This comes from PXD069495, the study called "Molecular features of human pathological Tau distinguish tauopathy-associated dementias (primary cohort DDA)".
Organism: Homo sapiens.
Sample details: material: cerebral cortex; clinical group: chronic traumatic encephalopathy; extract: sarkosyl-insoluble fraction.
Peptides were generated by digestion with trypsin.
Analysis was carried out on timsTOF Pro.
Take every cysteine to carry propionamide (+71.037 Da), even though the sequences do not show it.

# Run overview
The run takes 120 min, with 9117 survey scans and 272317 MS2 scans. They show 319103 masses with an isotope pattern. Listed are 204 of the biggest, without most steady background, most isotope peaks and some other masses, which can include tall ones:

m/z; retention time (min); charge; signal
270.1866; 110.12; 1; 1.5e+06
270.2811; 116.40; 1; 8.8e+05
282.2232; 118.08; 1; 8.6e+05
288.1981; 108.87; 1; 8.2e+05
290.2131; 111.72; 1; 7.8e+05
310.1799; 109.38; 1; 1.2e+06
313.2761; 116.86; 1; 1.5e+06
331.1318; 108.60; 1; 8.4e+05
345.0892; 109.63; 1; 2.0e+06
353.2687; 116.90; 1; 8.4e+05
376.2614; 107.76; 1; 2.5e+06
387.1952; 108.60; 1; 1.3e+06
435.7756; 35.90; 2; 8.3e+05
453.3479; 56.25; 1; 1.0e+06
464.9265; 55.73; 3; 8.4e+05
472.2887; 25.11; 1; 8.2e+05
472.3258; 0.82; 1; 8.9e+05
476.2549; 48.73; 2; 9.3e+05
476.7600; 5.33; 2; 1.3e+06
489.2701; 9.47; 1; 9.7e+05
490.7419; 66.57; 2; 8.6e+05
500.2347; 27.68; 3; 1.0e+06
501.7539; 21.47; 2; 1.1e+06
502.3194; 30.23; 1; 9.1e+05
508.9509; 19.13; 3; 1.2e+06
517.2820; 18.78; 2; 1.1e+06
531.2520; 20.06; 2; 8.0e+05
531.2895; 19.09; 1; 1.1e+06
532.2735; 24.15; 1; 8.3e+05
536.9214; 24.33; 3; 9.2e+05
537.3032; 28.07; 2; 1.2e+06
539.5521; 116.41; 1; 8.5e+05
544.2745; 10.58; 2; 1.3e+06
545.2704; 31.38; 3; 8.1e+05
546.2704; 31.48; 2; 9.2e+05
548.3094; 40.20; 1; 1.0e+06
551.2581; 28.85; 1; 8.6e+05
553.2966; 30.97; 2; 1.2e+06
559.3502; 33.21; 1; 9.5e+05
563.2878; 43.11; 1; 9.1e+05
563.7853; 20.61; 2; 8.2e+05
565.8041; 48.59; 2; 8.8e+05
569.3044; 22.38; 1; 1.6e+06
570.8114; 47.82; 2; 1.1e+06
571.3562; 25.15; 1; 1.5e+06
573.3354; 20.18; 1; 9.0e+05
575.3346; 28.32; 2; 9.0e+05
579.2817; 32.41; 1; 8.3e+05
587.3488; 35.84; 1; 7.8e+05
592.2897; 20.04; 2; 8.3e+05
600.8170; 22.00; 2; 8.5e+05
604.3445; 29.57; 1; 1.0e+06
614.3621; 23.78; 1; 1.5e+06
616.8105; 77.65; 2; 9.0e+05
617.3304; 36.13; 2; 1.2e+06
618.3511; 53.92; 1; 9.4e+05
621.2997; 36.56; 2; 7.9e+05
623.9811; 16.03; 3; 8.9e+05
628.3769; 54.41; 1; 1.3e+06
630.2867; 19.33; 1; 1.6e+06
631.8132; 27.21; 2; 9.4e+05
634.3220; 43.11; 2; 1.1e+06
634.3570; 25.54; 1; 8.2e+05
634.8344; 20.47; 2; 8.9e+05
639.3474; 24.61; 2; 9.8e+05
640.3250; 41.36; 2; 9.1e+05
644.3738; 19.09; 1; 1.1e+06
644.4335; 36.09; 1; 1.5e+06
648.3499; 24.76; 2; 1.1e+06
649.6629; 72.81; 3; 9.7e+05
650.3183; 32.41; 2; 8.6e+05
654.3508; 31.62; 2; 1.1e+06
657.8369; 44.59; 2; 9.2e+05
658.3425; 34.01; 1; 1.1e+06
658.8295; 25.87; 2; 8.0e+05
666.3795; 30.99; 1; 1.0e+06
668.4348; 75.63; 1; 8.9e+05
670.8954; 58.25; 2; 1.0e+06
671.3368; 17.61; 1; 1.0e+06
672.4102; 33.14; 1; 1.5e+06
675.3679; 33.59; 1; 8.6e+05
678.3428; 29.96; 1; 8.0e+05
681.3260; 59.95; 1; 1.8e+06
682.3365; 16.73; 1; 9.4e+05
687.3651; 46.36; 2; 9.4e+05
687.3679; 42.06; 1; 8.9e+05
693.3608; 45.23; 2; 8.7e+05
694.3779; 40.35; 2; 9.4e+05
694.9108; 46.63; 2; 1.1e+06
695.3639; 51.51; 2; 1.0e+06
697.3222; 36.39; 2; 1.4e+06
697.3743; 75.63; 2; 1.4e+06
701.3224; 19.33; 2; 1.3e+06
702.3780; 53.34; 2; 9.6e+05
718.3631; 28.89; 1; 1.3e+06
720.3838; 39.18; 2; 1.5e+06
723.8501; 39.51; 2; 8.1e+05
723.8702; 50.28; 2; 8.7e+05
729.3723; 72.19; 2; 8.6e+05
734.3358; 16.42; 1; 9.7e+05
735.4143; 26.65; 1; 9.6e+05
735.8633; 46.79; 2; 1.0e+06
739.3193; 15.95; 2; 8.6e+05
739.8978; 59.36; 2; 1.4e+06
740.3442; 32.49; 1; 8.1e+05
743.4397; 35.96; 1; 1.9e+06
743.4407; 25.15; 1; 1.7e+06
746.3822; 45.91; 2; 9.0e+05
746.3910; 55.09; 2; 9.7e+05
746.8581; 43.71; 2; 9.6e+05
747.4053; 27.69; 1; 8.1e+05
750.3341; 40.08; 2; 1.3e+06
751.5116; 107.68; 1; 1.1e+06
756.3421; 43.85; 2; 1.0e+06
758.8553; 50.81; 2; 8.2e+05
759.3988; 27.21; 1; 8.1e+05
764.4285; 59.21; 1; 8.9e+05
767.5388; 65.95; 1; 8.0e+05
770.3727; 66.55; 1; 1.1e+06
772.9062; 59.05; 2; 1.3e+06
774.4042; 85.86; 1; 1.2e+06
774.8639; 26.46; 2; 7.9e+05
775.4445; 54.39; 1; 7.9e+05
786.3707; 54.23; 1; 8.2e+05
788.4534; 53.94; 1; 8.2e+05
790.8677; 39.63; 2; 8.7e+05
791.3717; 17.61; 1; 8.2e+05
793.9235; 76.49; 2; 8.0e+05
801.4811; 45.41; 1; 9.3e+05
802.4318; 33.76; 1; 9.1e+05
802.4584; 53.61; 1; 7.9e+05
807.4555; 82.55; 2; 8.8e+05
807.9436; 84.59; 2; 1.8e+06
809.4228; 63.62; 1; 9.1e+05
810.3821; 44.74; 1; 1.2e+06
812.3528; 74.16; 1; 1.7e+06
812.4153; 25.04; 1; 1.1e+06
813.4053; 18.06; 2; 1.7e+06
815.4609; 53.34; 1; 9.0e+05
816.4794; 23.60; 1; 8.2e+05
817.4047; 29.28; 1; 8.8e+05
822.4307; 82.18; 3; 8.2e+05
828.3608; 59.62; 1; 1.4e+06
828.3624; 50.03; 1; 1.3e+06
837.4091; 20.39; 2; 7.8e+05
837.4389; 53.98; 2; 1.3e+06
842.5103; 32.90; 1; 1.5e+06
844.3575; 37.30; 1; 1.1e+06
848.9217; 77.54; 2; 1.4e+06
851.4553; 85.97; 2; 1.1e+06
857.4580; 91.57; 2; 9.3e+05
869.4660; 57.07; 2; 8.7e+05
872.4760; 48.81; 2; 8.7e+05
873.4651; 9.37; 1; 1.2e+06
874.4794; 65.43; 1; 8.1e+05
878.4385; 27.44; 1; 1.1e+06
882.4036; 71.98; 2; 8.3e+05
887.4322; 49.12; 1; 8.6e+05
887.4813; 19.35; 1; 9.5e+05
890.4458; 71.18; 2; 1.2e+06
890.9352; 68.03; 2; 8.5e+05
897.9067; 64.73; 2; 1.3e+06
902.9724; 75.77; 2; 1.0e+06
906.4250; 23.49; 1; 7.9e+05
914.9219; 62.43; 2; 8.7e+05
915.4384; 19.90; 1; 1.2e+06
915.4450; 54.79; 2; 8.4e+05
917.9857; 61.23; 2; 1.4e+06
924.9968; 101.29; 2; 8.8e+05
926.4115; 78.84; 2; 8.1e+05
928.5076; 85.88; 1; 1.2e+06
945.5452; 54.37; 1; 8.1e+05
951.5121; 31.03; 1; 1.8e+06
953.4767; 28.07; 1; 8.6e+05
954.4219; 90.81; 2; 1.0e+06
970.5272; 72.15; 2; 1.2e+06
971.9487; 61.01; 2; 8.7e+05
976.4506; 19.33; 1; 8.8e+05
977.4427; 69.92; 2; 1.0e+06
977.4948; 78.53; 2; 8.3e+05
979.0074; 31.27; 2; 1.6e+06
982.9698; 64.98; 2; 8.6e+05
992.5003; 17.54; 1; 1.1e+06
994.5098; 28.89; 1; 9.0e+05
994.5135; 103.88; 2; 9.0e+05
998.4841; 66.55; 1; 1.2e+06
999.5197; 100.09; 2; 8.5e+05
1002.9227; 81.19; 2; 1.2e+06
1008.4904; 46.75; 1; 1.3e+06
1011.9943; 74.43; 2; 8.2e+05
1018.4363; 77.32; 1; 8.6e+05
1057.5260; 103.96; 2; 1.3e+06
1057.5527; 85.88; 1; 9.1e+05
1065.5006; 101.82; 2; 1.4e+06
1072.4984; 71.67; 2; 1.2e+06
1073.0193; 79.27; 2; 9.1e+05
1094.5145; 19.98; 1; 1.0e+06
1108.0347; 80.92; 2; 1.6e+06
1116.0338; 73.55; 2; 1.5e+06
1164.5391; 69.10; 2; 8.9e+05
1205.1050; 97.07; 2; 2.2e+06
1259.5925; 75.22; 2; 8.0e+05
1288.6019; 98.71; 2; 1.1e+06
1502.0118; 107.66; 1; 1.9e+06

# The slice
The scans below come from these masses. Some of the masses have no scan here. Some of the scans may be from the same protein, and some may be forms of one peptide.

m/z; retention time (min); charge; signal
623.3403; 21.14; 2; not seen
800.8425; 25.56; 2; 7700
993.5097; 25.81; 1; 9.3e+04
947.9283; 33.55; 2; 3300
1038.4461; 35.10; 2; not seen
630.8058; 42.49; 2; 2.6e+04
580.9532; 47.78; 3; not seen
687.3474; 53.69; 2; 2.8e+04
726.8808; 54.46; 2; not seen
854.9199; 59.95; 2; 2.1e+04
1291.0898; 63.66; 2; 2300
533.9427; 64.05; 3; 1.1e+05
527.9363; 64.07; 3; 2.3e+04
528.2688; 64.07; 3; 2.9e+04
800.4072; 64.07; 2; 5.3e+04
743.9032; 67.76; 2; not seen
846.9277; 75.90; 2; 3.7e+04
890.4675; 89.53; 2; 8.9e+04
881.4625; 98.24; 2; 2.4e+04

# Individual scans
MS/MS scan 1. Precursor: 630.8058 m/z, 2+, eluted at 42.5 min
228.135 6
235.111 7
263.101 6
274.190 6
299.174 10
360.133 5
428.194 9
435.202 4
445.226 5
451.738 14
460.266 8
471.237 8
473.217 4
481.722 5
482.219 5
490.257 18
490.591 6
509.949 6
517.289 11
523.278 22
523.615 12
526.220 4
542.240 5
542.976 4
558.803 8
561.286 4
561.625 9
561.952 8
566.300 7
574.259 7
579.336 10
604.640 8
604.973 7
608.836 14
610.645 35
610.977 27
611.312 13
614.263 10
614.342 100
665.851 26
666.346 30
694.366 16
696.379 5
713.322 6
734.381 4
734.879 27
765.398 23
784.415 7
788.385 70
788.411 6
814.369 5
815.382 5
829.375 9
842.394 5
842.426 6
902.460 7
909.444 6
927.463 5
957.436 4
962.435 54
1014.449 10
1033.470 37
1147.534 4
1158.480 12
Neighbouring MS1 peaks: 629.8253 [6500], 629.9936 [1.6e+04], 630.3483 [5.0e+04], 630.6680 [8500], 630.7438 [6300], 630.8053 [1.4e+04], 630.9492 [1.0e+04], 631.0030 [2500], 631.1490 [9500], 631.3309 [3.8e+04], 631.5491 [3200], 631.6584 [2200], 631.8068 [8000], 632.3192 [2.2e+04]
What it could be:
- LNACCPGWVR [99%]
Annotation:
- 274.190: y2
- 460.266: y3
- 517.289: y4
- 614.342: y5
- 788.385: y6
- 962.435: y7
- 481.722: y7++
- 1033.470: y8
- 1147.534: y9
- 574.259: y9++
- 228.135: b2
- 299.174: b3
- 473.217: b4
- 445.226: a4
- 360.133: NAC internal

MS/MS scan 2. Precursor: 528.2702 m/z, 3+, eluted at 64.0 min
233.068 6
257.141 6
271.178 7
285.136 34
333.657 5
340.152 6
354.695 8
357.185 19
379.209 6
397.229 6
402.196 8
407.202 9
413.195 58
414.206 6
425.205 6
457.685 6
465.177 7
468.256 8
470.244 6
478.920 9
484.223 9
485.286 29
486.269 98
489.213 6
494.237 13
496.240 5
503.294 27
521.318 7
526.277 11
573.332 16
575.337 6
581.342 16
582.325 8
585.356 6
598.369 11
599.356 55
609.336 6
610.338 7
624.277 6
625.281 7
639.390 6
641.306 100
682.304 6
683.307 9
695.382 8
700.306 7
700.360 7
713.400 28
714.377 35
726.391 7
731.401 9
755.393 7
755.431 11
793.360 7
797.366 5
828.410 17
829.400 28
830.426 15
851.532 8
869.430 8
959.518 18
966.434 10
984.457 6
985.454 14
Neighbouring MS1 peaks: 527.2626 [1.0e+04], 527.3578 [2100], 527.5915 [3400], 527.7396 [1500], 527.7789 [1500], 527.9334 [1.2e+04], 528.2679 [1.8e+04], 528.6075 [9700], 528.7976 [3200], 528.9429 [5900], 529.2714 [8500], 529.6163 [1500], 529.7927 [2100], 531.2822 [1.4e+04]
What it could be:
- FHQLDIDDLQ[Ammonia-loss]SIR [55%]
Annotation:
- 486.269: y4
- 599.356: y5
- 714.377: y6
- 829.400: y7
- 285.136: b2
- 413.195: b3
- 526.277: b4
- 641.306: b5
- 869.430: b7
- 984.457: b8
- 271.178: y2-NH3
- 468.256: y4-H2O
- 581.342: y5-H2O
- 582.325: y5-NH3
- 624.277: b5-NH3
- 966.434: b8-H2O
- 257.141: a2
- 340.152: DLQ[Ammonia-loss] internal
- 379.209: HQL internal
- 494.237: HQLD internal

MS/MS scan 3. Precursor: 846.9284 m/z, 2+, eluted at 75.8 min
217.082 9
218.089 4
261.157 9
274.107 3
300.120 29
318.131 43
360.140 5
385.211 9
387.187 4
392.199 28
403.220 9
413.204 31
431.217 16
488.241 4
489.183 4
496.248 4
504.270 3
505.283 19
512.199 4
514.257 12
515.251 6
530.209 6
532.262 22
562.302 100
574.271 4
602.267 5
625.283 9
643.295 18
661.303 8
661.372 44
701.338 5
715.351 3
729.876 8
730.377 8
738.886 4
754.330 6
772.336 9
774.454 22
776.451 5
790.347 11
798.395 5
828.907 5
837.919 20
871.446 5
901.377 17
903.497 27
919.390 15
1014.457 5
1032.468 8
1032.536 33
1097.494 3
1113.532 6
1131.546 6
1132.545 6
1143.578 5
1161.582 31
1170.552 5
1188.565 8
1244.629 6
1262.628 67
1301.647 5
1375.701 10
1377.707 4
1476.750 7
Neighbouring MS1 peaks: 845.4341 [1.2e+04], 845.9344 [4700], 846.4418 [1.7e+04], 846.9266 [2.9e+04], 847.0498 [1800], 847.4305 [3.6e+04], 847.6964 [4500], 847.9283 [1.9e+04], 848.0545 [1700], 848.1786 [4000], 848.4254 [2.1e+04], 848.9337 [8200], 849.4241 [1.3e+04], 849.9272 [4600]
What it could be:
- SETITEEELVGLMNK [99%]
Annotation:
- 261.157: y2
- 392.199: y3
- 505.283: y4
- 562.302: y5
- 661.372: y6
- 774.454: y7
- 903.497: y8
- 1032.536: y9
- 1161.582: y10
- 1262.628: y11
- 1375.701: y12
- 1476.750: y13
- 738.886: y13++
- 217.082: b2
- 318.131: b3
- 431.217: b4
- 532.262: b5
- 661.303: b6
- 790.347: b7
- 919.390: b8
- 1032.468: b9
- 1131.546: b10
- 1188.565: b11
- 1301.647: b12
- 1143.578: y10-H2O
- 1244.629: y11-H2O
- 729.876: y13-H2O++
- 730.377: y13-NH3++
- 300.120: b3-H2O
- 413.204: b4-H2O
- 514.257: b5-H2O
- 643.295: b6-H2O
- 772.336: b7-H2O
- 901.377: b8-H2O
- 1014.457: b9-H2O
- 1113.532: b10-H2O
- 1170.552: b11-H2O
- 403.220: a4
- 504.270: a5
- 837.919: precursor-H2O++
- 360.140: TEE internal
- 489.183: TEEE internal
- 1132.545: b10 isotope

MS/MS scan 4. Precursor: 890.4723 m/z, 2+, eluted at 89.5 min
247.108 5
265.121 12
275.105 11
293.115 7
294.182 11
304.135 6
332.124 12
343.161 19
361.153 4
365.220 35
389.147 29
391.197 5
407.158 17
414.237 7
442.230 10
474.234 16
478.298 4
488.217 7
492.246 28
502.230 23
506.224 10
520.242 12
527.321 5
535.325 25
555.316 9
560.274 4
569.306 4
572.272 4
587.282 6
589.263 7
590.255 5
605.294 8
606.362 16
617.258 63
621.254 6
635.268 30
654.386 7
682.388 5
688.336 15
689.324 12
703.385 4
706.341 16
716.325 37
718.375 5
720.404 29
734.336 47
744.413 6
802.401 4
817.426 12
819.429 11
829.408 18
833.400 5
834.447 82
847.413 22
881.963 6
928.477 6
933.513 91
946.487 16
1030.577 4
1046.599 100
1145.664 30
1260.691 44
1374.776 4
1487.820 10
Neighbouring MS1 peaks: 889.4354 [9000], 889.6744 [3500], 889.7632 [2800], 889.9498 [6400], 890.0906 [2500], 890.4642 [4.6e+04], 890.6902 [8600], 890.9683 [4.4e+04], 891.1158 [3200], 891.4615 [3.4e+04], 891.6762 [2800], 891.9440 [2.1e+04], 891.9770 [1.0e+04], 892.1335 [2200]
What it could be:
- EYGGLDVLVNNAGIAFK [99%]
Annotation:
- 294.182: y2
- 365.220: y3
- 478.298: y4
- 535.325: y5
- 606.362: y6
- 720.404: y7
- 834.447: y8
- 933.513: y9
- 1046.599: y10
- 1145.664: y11
- 1260.691: y12
- 1487.820: y15
- 744.413: y15++
- 293.115: b2
- 407.158: b4
- 520.242: b5
- 635.268: b6
- 734.336: b7
- 847.413: b8
- 946.487: b9
- 703.385: y7-NH3
- 817.426: y8-NH3
- 275.105: b2-H2O
- 332.124: b3-H2O
- 389.147: b4-H2O
- 502.230: b5-H2O
- 617.258: b6-H2O
- 716.325: b7-H2O
- 829.408: b8-H2O
- 928.477: b9-H2O
- 265.121: a2
- 492.246: a5
- 706.341: a7
- 819.429: a8
- 881.963: precursor-NH3++
- 343.161: GGLD internal
- 391.197: YGGL internal

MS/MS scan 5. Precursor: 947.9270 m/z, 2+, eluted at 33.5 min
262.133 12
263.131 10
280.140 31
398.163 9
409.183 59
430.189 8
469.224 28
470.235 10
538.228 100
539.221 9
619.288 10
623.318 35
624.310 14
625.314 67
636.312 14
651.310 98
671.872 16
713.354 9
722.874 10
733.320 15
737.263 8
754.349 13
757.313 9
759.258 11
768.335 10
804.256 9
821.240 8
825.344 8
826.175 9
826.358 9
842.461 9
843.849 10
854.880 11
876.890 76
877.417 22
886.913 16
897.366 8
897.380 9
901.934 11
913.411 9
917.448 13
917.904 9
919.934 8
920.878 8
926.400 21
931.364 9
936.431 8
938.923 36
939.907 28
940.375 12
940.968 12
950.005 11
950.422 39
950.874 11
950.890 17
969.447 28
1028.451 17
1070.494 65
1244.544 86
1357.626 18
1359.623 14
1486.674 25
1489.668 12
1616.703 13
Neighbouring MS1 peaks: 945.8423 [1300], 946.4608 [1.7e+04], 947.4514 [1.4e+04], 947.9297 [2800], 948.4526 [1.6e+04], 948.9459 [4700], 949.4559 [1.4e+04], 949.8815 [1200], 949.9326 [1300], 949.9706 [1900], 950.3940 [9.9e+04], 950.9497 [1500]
What it could be:
- AAHEEICTTNEGVMYR [99%]
Annotation:
- 469.224: y3
- 625.314: y5
- 754.349: y6
- 969.447: y8
- 1070.494: y9
- 1244.544: y10
- 1357.626: y11
- 1486.674: y12
- 876.890: y14++
- 280.140: b3
- 409.183: b4
- 538.228: b5
- 651.310: b6
- 926.400: b8
- 262.133: b3-H2O
- 623.318: a6
- 938.923: precursor-H2O++

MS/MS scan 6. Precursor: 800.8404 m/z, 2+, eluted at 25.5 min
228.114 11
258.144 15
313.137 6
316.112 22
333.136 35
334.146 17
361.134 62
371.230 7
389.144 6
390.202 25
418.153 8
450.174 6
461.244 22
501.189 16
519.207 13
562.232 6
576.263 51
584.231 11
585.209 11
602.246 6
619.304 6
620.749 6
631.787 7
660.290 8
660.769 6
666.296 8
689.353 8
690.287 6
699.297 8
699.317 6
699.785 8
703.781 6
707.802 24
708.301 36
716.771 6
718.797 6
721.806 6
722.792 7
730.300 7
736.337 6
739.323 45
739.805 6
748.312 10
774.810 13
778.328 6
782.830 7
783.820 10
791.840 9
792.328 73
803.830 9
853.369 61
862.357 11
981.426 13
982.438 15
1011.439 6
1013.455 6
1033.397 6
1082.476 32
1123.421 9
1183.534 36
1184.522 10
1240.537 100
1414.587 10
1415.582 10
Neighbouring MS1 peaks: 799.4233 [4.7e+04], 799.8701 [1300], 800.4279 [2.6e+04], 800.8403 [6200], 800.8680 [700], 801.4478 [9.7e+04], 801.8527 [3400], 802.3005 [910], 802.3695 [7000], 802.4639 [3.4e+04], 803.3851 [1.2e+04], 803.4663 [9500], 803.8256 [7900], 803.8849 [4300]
What it could be:
- WCGTTQNYDADQK [99%]
Annotation:
- 390.202: y3
- 461.244: y4
- 576.263: y5
- 739.323: y6
- 853.369: y7
- 981.426: y8
- 1082.476: y9
- 1183.534: y10
- 1240.537: y11
- 1414.587: y12
- 707.802: y12++
- 361.134: b2
- 418.153: b3
- 519.207: b4
- 748.312: b6
- 862.357: b7
- 258.144: y2-NH3
- 699.297: y12-NH3++
- 501.189: b4-H2O
- 602.246: b5-H2O
- 730.300: b6-H2O
- 1123.421: b9-NH3
- 333.136: a2
- 791.840: precursor-H2O++
- 792.328: precursor-NH3++
- 708.301: y12++ isotope
- 982.438: y8 isotope
- 1415.582: y12 isotope

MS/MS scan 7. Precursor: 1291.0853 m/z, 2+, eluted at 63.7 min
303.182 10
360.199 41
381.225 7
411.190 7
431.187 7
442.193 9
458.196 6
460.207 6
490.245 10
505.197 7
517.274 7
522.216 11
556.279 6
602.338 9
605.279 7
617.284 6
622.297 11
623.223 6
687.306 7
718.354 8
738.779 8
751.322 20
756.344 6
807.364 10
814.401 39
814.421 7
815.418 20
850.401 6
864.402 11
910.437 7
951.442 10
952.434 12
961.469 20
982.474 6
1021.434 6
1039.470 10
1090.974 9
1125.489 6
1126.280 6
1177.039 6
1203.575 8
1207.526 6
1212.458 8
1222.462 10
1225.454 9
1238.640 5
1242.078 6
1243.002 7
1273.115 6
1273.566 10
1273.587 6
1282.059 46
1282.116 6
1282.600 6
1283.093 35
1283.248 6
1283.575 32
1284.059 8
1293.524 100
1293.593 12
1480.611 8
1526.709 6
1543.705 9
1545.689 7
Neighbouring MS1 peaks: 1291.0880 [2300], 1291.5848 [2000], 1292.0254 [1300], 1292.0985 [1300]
What it could be:
- TQTEYQLSSPDQQNFPDLEGQR [90%]
Annotation:
- 303.182: y2
- 360.199: y3
- 814.401: y7
- 961.469: y8
- 1203.575: y10
- 1543.705: y13
- 460.207: b4
- 751.322: b6
- 864.402: b7
- 951.442: b8
- 1526.709: y13-NH3
- 807.364: y14-NH3++
- 850.401: y15-H2O++
- 442.193: b4-H2O
- 1021.434: b9-NH3
- 1282.600: precursor-NH3++
- 522.216: QTEY internal

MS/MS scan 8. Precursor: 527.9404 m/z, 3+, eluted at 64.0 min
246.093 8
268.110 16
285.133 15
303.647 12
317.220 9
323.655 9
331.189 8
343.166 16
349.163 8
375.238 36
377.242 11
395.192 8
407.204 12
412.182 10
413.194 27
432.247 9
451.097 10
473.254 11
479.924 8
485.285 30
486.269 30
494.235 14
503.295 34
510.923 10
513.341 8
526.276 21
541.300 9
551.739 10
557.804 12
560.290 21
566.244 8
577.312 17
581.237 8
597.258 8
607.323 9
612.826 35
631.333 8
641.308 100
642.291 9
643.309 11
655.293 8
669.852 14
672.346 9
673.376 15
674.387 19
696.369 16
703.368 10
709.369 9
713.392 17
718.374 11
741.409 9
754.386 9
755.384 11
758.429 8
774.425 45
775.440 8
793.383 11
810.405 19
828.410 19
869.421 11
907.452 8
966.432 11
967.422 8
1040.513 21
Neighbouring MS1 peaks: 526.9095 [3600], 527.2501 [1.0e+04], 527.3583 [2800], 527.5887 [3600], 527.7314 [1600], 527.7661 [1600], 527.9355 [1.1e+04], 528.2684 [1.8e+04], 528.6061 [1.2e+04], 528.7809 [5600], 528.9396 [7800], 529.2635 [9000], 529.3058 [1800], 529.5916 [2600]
What it could be:
- FHQLDIDD[Dehydrated]LQSIR [90%]
Annotation:
- 375.238: y3
- 503.295: y4
- 713.392: y6
- 828.410: y7
- 285.133: b2
- 413.194: b3
- 526.276: b4
- 641.308: b5
- 754.386: b6
- 869.421: b7
- 966.432: b8
- 485.285: y4-H2O
- 486.269: y4-NH3
- 696.369: y6-NH3
- 810.405: y7-H2O
- 709.369: y12-NH3++
- 494.235: HQLD internal

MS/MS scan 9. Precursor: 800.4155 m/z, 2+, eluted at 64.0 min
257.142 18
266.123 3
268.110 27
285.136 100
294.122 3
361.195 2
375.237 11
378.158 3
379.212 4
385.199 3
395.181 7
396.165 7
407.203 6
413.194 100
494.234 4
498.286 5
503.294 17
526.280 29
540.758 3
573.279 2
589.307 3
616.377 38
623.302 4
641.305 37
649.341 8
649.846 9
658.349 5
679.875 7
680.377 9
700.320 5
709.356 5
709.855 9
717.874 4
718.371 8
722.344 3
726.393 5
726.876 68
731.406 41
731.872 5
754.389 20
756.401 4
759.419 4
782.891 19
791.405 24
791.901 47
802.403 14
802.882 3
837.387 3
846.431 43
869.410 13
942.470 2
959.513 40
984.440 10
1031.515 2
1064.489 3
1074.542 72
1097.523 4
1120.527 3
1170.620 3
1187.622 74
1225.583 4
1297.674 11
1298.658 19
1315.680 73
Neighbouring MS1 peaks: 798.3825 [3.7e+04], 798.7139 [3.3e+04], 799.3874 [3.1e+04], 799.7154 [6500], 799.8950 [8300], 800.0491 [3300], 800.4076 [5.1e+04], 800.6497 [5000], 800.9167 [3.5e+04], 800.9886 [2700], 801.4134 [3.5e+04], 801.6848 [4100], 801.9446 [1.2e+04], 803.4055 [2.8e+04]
Relative to scan 8, this peptide measures about 18.02 Da heavier. Recurring here: scan 8's b2, b3, b4, b5, b6, b7, y3 and y4. Shifted by that mass: scan 8's b8 to 984.440, y6 to 731.406, y7 to 846.431.
What it could be:
- FHQLDIDDLQSIR [99%]
Annotation:
- 375.237: y3
- 503.294: y4
- 616.377: y5
- 731.406: y6
- 846.431: y7
- 959.513: y8
- 1074.542: y9
- 1187.622: y10
- 1315.680: y11
- 658.349: y11++
- 726.876: y12++
- 285.136: b2
- 413.194: b3
- 526.280: b4
- 641.305: b5
- 754.389: b6
- 869.410: b7
- 984.440: b8
- 1097.523: b9
- 1225.583: b10
- 1297.674: y11-H2O
- 1298.658: y11-NH3
- 649.341: y11-H2O++
- 717.874: y12-H2O++
- 718.371: y12-NH3++
- 395.181: b3-H2O
- 396.165: b3-NH3
- 623.302: b5-H2O
- 540.758: b9-NH3++
- 257.142: a2
- 385.199: a3
- 498.286: a4
- 726.393: a6
- 791.405: precursor-H2O++
- 791.901: precursor-NH3++
- 266.123: HQ internal
- 494.234: HQLD internal
- 649.846: y11-H2O++ isotope

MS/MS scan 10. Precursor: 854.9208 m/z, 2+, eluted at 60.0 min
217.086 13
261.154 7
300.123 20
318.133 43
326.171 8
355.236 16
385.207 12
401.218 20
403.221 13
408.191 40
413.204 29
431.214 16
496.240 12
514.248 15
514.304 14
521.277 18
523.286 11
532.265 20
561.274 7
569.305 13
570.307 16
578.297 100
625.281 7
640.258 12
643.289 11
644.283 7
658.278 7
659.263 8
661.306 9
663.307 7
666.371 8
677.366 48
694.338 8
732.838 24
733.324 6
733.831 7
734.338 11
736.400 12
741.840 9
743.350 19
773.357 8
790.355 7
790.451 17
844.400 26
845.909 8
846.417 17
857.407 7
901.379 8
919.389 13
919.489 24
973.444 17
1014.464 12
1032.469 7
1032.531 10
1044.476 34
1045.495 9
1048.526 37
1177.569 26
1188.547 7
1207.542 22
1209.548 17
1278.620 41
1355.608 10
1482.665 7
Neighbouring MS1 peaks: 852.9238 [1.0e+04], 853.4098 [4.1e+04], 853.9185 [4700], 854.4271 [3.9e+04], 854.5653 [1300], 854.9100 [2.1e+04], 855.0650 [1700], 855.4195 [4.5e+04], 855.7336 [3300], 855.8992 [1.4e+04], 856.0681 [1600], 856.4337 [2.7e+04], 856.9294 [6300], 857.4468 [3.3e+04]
Compared with scan 3, this peptide measures about 15.98 Da heavier. Shared peaks include scan 3's b4, b5, b6, b7, b8, b9, b11 and y2. Moved by the same mass: scan 3's y3 to 408.191, y4 to 521.277, y5 to 578.297, y6 to 677.366, y7 to 790.451.
What it could be:
- SETITEEELVGLM[Oxidation]NK [99%]
Annotation:
- 261.154: y2
- 408.191: y3
- 521.277: y4
- 578.297: y5
- 677.366: y6
- 790.451: y7
- 919.489: y8
- 1048.526: y9
- 1177.569: y10
- 1278.620: y11
- 217.086: b2
- 318.133: b3
- 431.214: b4
- 532.265: b5
- 661.306: b6
- 790.355: b7
- 919.389: b8
- 1032.469: b9
- 1188.547: b11
- 561.274: y5-NH3
- 300.123: b3-H2O
- 413.204: b4-H2O
- 514.248: b5-H2O
- 643.289: b6-H2O
- 901.379: b8-H2O
- 1014.464: b9-H2O
- 403.221: a4
- 845.909: precursor-H2O++
- 846.417: precursor-NH3++

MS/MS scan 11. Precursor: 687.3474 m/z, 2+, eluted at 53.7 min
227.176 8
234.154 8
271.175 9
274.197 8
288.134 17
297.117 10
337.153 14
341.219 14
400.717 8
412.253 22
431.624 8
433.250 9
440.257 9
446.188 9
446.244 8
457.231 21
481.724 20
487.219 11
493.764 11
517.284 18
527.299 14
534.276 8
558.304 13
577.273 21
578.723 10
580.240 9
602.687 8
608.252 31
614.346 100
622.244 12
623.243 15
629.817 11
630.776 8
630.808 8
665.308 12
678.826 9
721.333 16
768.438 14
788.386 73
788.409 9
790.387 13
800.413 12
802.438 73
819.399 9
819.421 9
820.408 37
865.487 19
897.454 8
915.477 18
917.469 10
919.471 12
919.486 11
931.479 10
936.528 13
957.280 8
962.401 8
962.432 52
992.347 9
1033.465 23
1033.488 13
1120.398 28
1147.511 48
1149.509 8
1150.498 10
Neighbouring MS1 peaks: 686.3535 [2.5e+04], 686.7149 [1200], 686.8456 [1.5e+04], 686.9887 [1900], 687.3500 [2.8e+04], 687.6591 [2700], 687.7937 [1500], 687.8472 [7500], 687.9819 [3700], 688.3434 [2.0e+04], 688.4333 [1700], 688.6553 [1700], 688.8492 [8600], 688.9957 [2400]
Against scan 1, this peptide measures about 113.08 Da heavier. Shared peaks include that scan's y4, y5, y6, y7, y7++, y8 and y9. Moved by the same mass, divided by the ion's charge: scan 1's b2 to 341.219 (b3 here), b3 to 412.253 (b4 here), y9++ to 630.808 (y10++ here).
What it could be:
- LLNACCPGWVR [99%]
Annotation:
- 517.284: y4
- 614.346: y5
- 788.386: y6
- 962.432: y7
- 481.724: y7++
- 1033.465: y8
- 1147.511: y9
- 630.808: y10++
- 227.176: b2
- 341.219: b3
- 412.253: b4
- 678.826: precursor-NH3++

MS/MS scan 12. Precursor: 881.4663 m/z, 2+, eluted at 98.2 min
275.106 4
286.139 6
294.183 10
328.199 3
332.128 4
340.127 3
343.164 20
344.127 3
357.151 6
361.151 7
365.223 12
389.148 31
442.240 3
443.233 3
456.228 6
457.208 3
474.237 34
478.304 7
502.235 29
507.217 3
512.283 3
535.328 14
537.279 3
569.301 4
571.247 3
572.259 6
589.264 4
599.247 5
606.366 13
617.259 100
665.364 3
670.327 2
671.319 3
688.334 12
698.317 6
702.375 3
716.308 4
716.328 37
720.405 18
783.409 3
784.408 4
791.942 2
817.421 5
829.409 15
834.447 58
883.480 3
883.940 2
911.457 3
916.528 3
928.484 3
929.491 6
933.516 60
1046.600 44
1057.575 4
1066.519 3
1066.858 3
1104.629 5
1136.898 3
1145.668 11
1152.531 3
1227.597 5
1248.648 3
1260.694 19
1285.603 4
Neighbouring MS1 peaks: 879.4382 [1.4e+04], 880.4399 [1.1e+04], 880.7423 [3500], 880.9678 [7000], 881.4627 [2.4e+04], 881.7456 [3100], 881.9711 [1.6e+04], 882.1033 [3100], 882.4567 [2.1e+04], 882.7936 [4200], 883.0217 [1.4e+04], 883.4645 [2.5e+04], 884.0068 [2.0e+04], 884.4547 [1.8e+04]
Against scan 4, the neutral mass is about 18.01 Da lighter. The peaks in common include scan 4's y5, y6, y7, y8, y9, y10, y11 and y12. Shifted by that mass: that scan's b2 to 275.106, b4 to 389.148, b5 to 502.235, b6 to 617.259, b7 to 716.328.
What it could be:
- [Glu->pyro-Glu]-EYGGLDVLVNNAGIAFK [75%]
Annotation:
- 294.183: y2
- 365.223: y3
- 478.304: y4
- 535.328: y5
- 606.366: y6
- 720.405: y7
- 834.447: y8
- 933.516: y9
- 1046.600: y10
- 1145.668: y11
- 1260.694: y12
- 275.106: b2
- 332.128: b3
- 389.148: b4
- 502.235: b5
- 617.259: b6
- 716.328: b7
- 829.409: b8
- 928.484: b9
- 1227.597: b12
- 817.421: y8-NH3
- 599.247: b6-H2O
- 698.317: b7-H2O
- 361.151: a4
- 474.237: a5
- 589.264: a6
- 688.334: a7
- 286.139: GLD internal
- 343.164: GGLD internal
- 357.151: NNAG internal

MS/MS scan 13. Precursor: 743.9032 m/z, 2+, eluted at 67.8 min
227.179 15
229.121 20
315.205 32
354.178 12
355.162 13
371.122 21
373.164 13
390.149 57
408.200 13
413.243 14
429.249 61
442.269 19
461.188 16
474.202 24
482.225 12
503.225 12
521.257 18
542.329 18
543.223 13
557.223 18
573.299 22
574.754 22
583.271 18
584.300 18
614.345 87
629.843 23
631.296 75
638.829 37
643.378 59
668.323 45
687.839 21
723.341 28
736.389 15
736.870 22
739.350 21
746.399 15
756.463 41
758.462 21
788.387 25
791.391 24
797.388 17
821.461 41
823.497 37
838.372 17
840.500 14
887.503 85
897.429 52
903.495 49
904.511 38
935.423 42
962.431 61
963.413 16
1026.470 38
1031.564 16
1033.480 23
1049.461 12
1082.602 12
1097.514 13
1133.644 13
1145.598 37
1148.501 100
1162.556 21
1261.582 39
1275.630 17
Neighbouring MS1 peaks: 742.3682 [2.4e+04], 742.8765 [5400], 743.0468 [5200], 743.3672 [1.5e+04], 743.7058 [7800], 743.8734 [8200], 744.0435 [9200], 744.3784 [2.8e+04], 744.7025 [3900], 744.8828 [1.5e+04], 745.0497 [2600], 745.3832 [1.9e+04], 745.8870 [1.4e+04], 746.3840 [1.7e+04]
Relative to scan 11, the neutral mass is about 113.11 Da heavier. Recurring here: that scan's b2, y5, y6, y7 and y8.
What it could be:
- ILLNACCPGWVR [90%]
Annotation:
- 614.345: y5
- 788.387: y6
- 962.431: y7
- 1033.480: y8
- 227.179: b2

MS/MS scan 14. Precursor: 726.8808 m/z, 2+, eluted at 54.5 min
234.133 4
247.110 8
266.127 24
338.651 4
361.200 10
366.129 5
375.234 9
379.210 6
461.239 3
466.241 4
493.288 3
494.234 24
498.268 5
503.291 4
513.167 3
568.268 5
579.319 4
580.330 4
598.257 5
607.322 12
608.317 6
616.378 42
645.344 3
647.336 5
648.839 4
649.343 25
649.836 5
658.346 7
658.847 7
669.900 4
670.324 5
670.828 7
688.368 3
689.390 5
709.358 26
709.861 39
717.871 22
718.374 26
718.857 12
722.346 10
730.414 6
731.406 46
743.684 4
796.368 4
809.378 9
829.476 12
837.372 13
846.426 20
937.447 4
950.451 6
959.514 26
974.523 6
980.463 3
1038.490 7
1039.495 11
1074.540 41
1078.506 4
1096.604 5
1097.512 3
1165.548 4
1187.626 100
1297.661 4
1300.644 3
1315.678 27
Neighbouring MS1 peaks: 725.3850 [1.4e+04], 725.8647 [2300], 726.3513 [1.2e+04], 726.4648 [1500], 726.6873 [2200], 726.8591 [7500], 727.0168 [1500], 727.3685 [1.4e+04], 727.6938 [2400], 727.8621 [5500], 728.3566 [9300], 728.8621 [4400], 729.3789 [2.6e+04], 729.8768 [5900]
Against scan 9, this peptide measures about 147.07 Da lighter. Shared peaks include that scan's y5, y6, y7, y8, y9, y10, y11 and y11++. Shifted by that mass: scan 9's b3 to 266.127 (b2 here), b4 to 379.210 (b3 here), b5 to 494.234 (b4 here), b6 to 607.322 (b5 here), b7 to 722.346 (b6 here).
What it could be:
- HQLDIDDLQSIR [99%]
Annotation:
- 375.234: y3
- 503.291: y4
- 616.378: y5
- 731.406: y6
- 846.426: y7
- 959.514: y8
- 1074.540: y9
- 1187.626: y10
- 1315.678: y11
- 658.346: y11++
- 266.127: b2
- 379.210: b3
- 494.234: b4
- 607.322: b5
- 722.346: b6
- 837.372: b7
- 950.451: b8
- 1078.506: b9
- 1165.548: b10
- 1297.661: y11-H2O
- 649.343: y11-H2O++
- 649.836: y11-NH3++
- 361.200: b3-H2O
- 466.241: a4
- 809.378: a7
- 717.871: precursor-H2O++
- 658.847: y11++ isotope
- 718.374: precursor-H2O++ isotope

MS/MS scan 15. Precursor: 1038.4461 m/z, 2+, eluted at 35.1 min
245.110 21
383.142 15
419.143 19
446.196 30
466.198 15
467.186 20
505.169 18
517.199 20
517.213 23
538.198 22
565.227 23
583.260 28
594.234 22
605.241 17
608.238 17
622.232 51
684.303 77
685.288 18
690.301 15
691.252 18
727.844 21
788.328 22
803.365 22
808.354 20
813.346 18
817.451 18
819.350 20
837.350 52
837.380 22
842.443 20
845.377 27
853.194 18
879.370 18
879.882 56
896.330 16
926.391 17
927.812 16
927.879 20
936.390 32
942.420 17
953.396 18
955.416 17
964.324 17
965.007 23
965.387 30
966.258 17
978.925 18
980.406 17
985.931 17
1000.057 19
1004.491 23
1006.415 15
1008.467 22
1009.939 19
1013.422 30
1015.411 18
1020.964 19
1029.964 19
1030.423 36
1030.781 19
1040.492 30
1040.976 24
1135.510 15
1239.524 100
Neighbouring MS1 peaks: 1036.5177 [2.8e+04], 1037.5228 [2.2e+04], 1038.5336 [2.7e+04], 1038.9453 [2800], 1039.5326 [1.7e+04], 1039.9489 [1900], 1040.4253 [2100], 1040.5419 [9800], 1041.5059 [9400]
What it could be:
- GFNCESKPEAEETCFDK [99%]
Annotation:
- 583.260: y4
- 684.303: y5
- 813.346: y6
- 1013.422: y8
- 1239.524: y10
- 879.370: y14++
- 936.390: y15++
- 1009.939: y16++
- 622.232: b5
- 837.350: b7
- 965.387: b16++
- 245.110: y2-NH3
- 927.879: y15-NH3++
- 691.252: b6-H2O
- 819.350: b7-H2O
- 594.234: a5
- 505.169: NCES internal
- 538.198: TCFD internal

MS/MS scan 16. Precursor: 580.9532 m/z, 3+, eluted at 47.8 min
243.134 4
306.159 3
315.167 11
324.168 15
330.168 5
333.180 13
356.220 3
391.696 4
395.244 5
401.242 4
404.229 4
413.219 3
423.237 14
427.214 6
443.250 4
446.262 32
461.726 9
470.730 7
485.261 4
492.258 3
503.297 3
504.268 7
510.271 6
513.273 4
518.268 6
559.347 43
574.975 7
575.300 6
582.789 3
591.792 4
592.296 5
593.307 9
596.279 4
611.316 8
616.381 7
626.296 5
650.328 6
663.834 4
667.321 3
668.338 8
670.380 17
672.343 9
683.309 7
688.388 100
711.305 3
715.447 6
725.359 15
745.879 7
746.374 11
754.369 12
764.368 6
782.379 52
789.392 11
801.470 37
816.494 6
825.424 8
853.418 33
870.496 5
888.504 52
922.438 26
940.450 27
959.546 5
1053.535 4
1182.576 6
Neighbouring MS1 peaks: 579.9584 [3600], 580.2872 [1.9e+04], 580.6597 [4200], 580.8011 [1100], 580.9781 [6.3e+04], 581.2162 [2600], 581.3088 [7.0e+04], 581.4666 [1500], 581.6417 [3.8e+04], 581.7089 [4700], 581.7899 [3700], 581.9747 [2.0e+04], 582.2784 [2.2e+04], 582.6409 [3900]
What it could be:
- YSFCTDHTVLVQTR [90%]
Annotation:
- 404.229: y3
- 503.297: y4
- 616.381: y5
- 715.447: y6
- 816.494: y7
- 672.343: y11++
- 745.879: y12++
- 789.392: y13++
- 663.834: y11-NH3++
- 746.374: y12++ isotope
Another precursor seems to contribute: VSHVSTGGGASLELLEGK (3+), giving b3 324.168, y3 333.180, b4 423.237, y4 446.262, b5 510.271, y5 559.347, b6 611.316, b7 668.338, y6 688.388, b8 725.359, b9 782.379, y7 801.470, b10 853.418, y8 888.504, b11 940.450, y9 959.546, b12 1053.535, b13 1182.576

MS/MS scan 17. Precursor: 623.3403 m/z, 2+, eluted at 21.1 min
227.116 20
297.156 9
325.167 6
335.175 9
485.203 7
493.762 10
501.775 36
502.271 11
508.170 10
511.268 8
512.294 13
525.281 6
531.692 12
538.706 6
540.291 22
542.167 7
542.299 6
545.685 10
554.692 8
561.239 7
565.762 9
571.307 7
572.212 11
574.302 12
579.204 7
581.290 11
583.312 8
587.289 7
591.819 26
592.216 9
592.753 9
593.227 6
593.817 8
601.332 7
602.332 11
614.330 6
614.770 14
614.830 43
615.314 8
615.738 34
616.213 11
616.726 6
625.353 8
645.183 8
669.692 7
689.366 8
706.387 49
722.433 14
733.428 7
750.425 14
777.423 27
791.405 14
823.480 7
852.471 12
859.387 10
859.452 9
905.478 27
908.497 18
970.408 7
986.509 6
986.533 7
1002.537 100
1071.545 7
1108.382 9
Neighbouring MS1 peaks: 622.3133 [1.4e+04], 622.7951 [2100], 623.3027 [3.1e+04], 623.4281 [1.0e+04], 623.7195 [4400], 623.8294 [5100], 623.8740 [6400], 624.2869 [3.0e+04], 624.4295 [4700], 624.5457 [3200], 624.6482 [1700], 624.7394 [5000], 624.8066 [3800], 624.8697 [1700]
What it could be:
- SRPQAPITGYR [99%]
Annotation:
- 706.387: y6
- 777.423: y7
- 905.478: y8
- 1002.537: y9
- 501.775: y9++
- 540.291: b5
- 750.425: b7
- 908.497: b9
- 1071.545: b10
- 689.366: y6-NH3
- 571.307: y10-NH3++
- 227.116: b2-NH3
- 512.294: a5
- 722.433: a7
- 614.330: precursor-H2O++
- 614.830: precursor-NH3++
- 297.156: PQA internal

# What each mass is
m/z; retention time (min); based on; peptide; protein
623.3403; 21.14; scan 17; SRPQAPITGYR; FN1
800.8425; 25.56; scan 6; WCGTTQNYDADQK; FN1
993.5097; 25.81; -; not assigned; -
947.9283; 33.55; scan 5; AAHEEICTTNEGVMYR; FN1
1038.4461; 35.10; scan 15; GFNCESKPEAEETCFDK; FN1
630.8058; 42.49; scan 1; LNACCPGWVR; CBR1
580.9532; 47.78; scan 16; YSFCTDHTVLVQTR; FN1
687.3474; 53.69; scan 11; LLNACCPGWVR; CBR1
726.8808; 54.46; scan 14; HQLDIDDLQSIR; CBR1 (or a close relative)
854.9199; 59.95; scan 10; SETITEEELVGLM[Oxidation]NK; CBR1
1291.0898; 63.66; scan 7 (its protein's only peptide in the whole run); TQTEYQLSSPDQQNFPDLEGQR; CALY (rests on one peptide)
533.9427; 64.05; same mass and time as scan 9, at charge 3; FHQLDIDDLQSIR; CBR1 (or a close relative)
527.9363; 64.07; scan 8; FHQLDIDD[Dehydrated]LQSIR; CBR1 (or a close relative)
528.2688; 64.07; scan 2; FHQLDIDDLQ[Ammonia-loss]SIR (uncertain); CBR1 (or a close relative), if the peptide is right
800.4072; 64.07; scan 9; FHQLDIDDLQSIR; CBR1 (or a close relative)
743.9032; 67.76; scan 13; ILLNACCPGWVR; CBR1
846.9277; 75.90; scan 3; SETITEEELVGLMNK; CBR1
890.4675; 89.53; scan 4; EYGGLDVLVNNAGIAFK; CBR1
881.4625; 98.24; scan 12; [Glu->pyro-Glu]-EYGGLDVLVNNAGIAFK (uncertain); CBR1, if the peptide is right

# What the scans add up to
- Scans 1, 3, 4, 8, 9, 10, 11, 13 and 14: 7 peptides of Carbonyl reductase [NADPH] 1 (CBR1, P16152). These scans cover residues 59-71, 80-96, 160-174 and 221-232 of its 277 residues. 2 of the peptides could also come from a close relative. Scans 2 and 12 may belong here too.
- Scans 5, 6, 15, 16 and 17: 5 peptides of Fibronectin (FN1, P02751). These scans cover residues 84-100, 398-411, 445-457, 464-479 and 832-842 of its 2477 residues.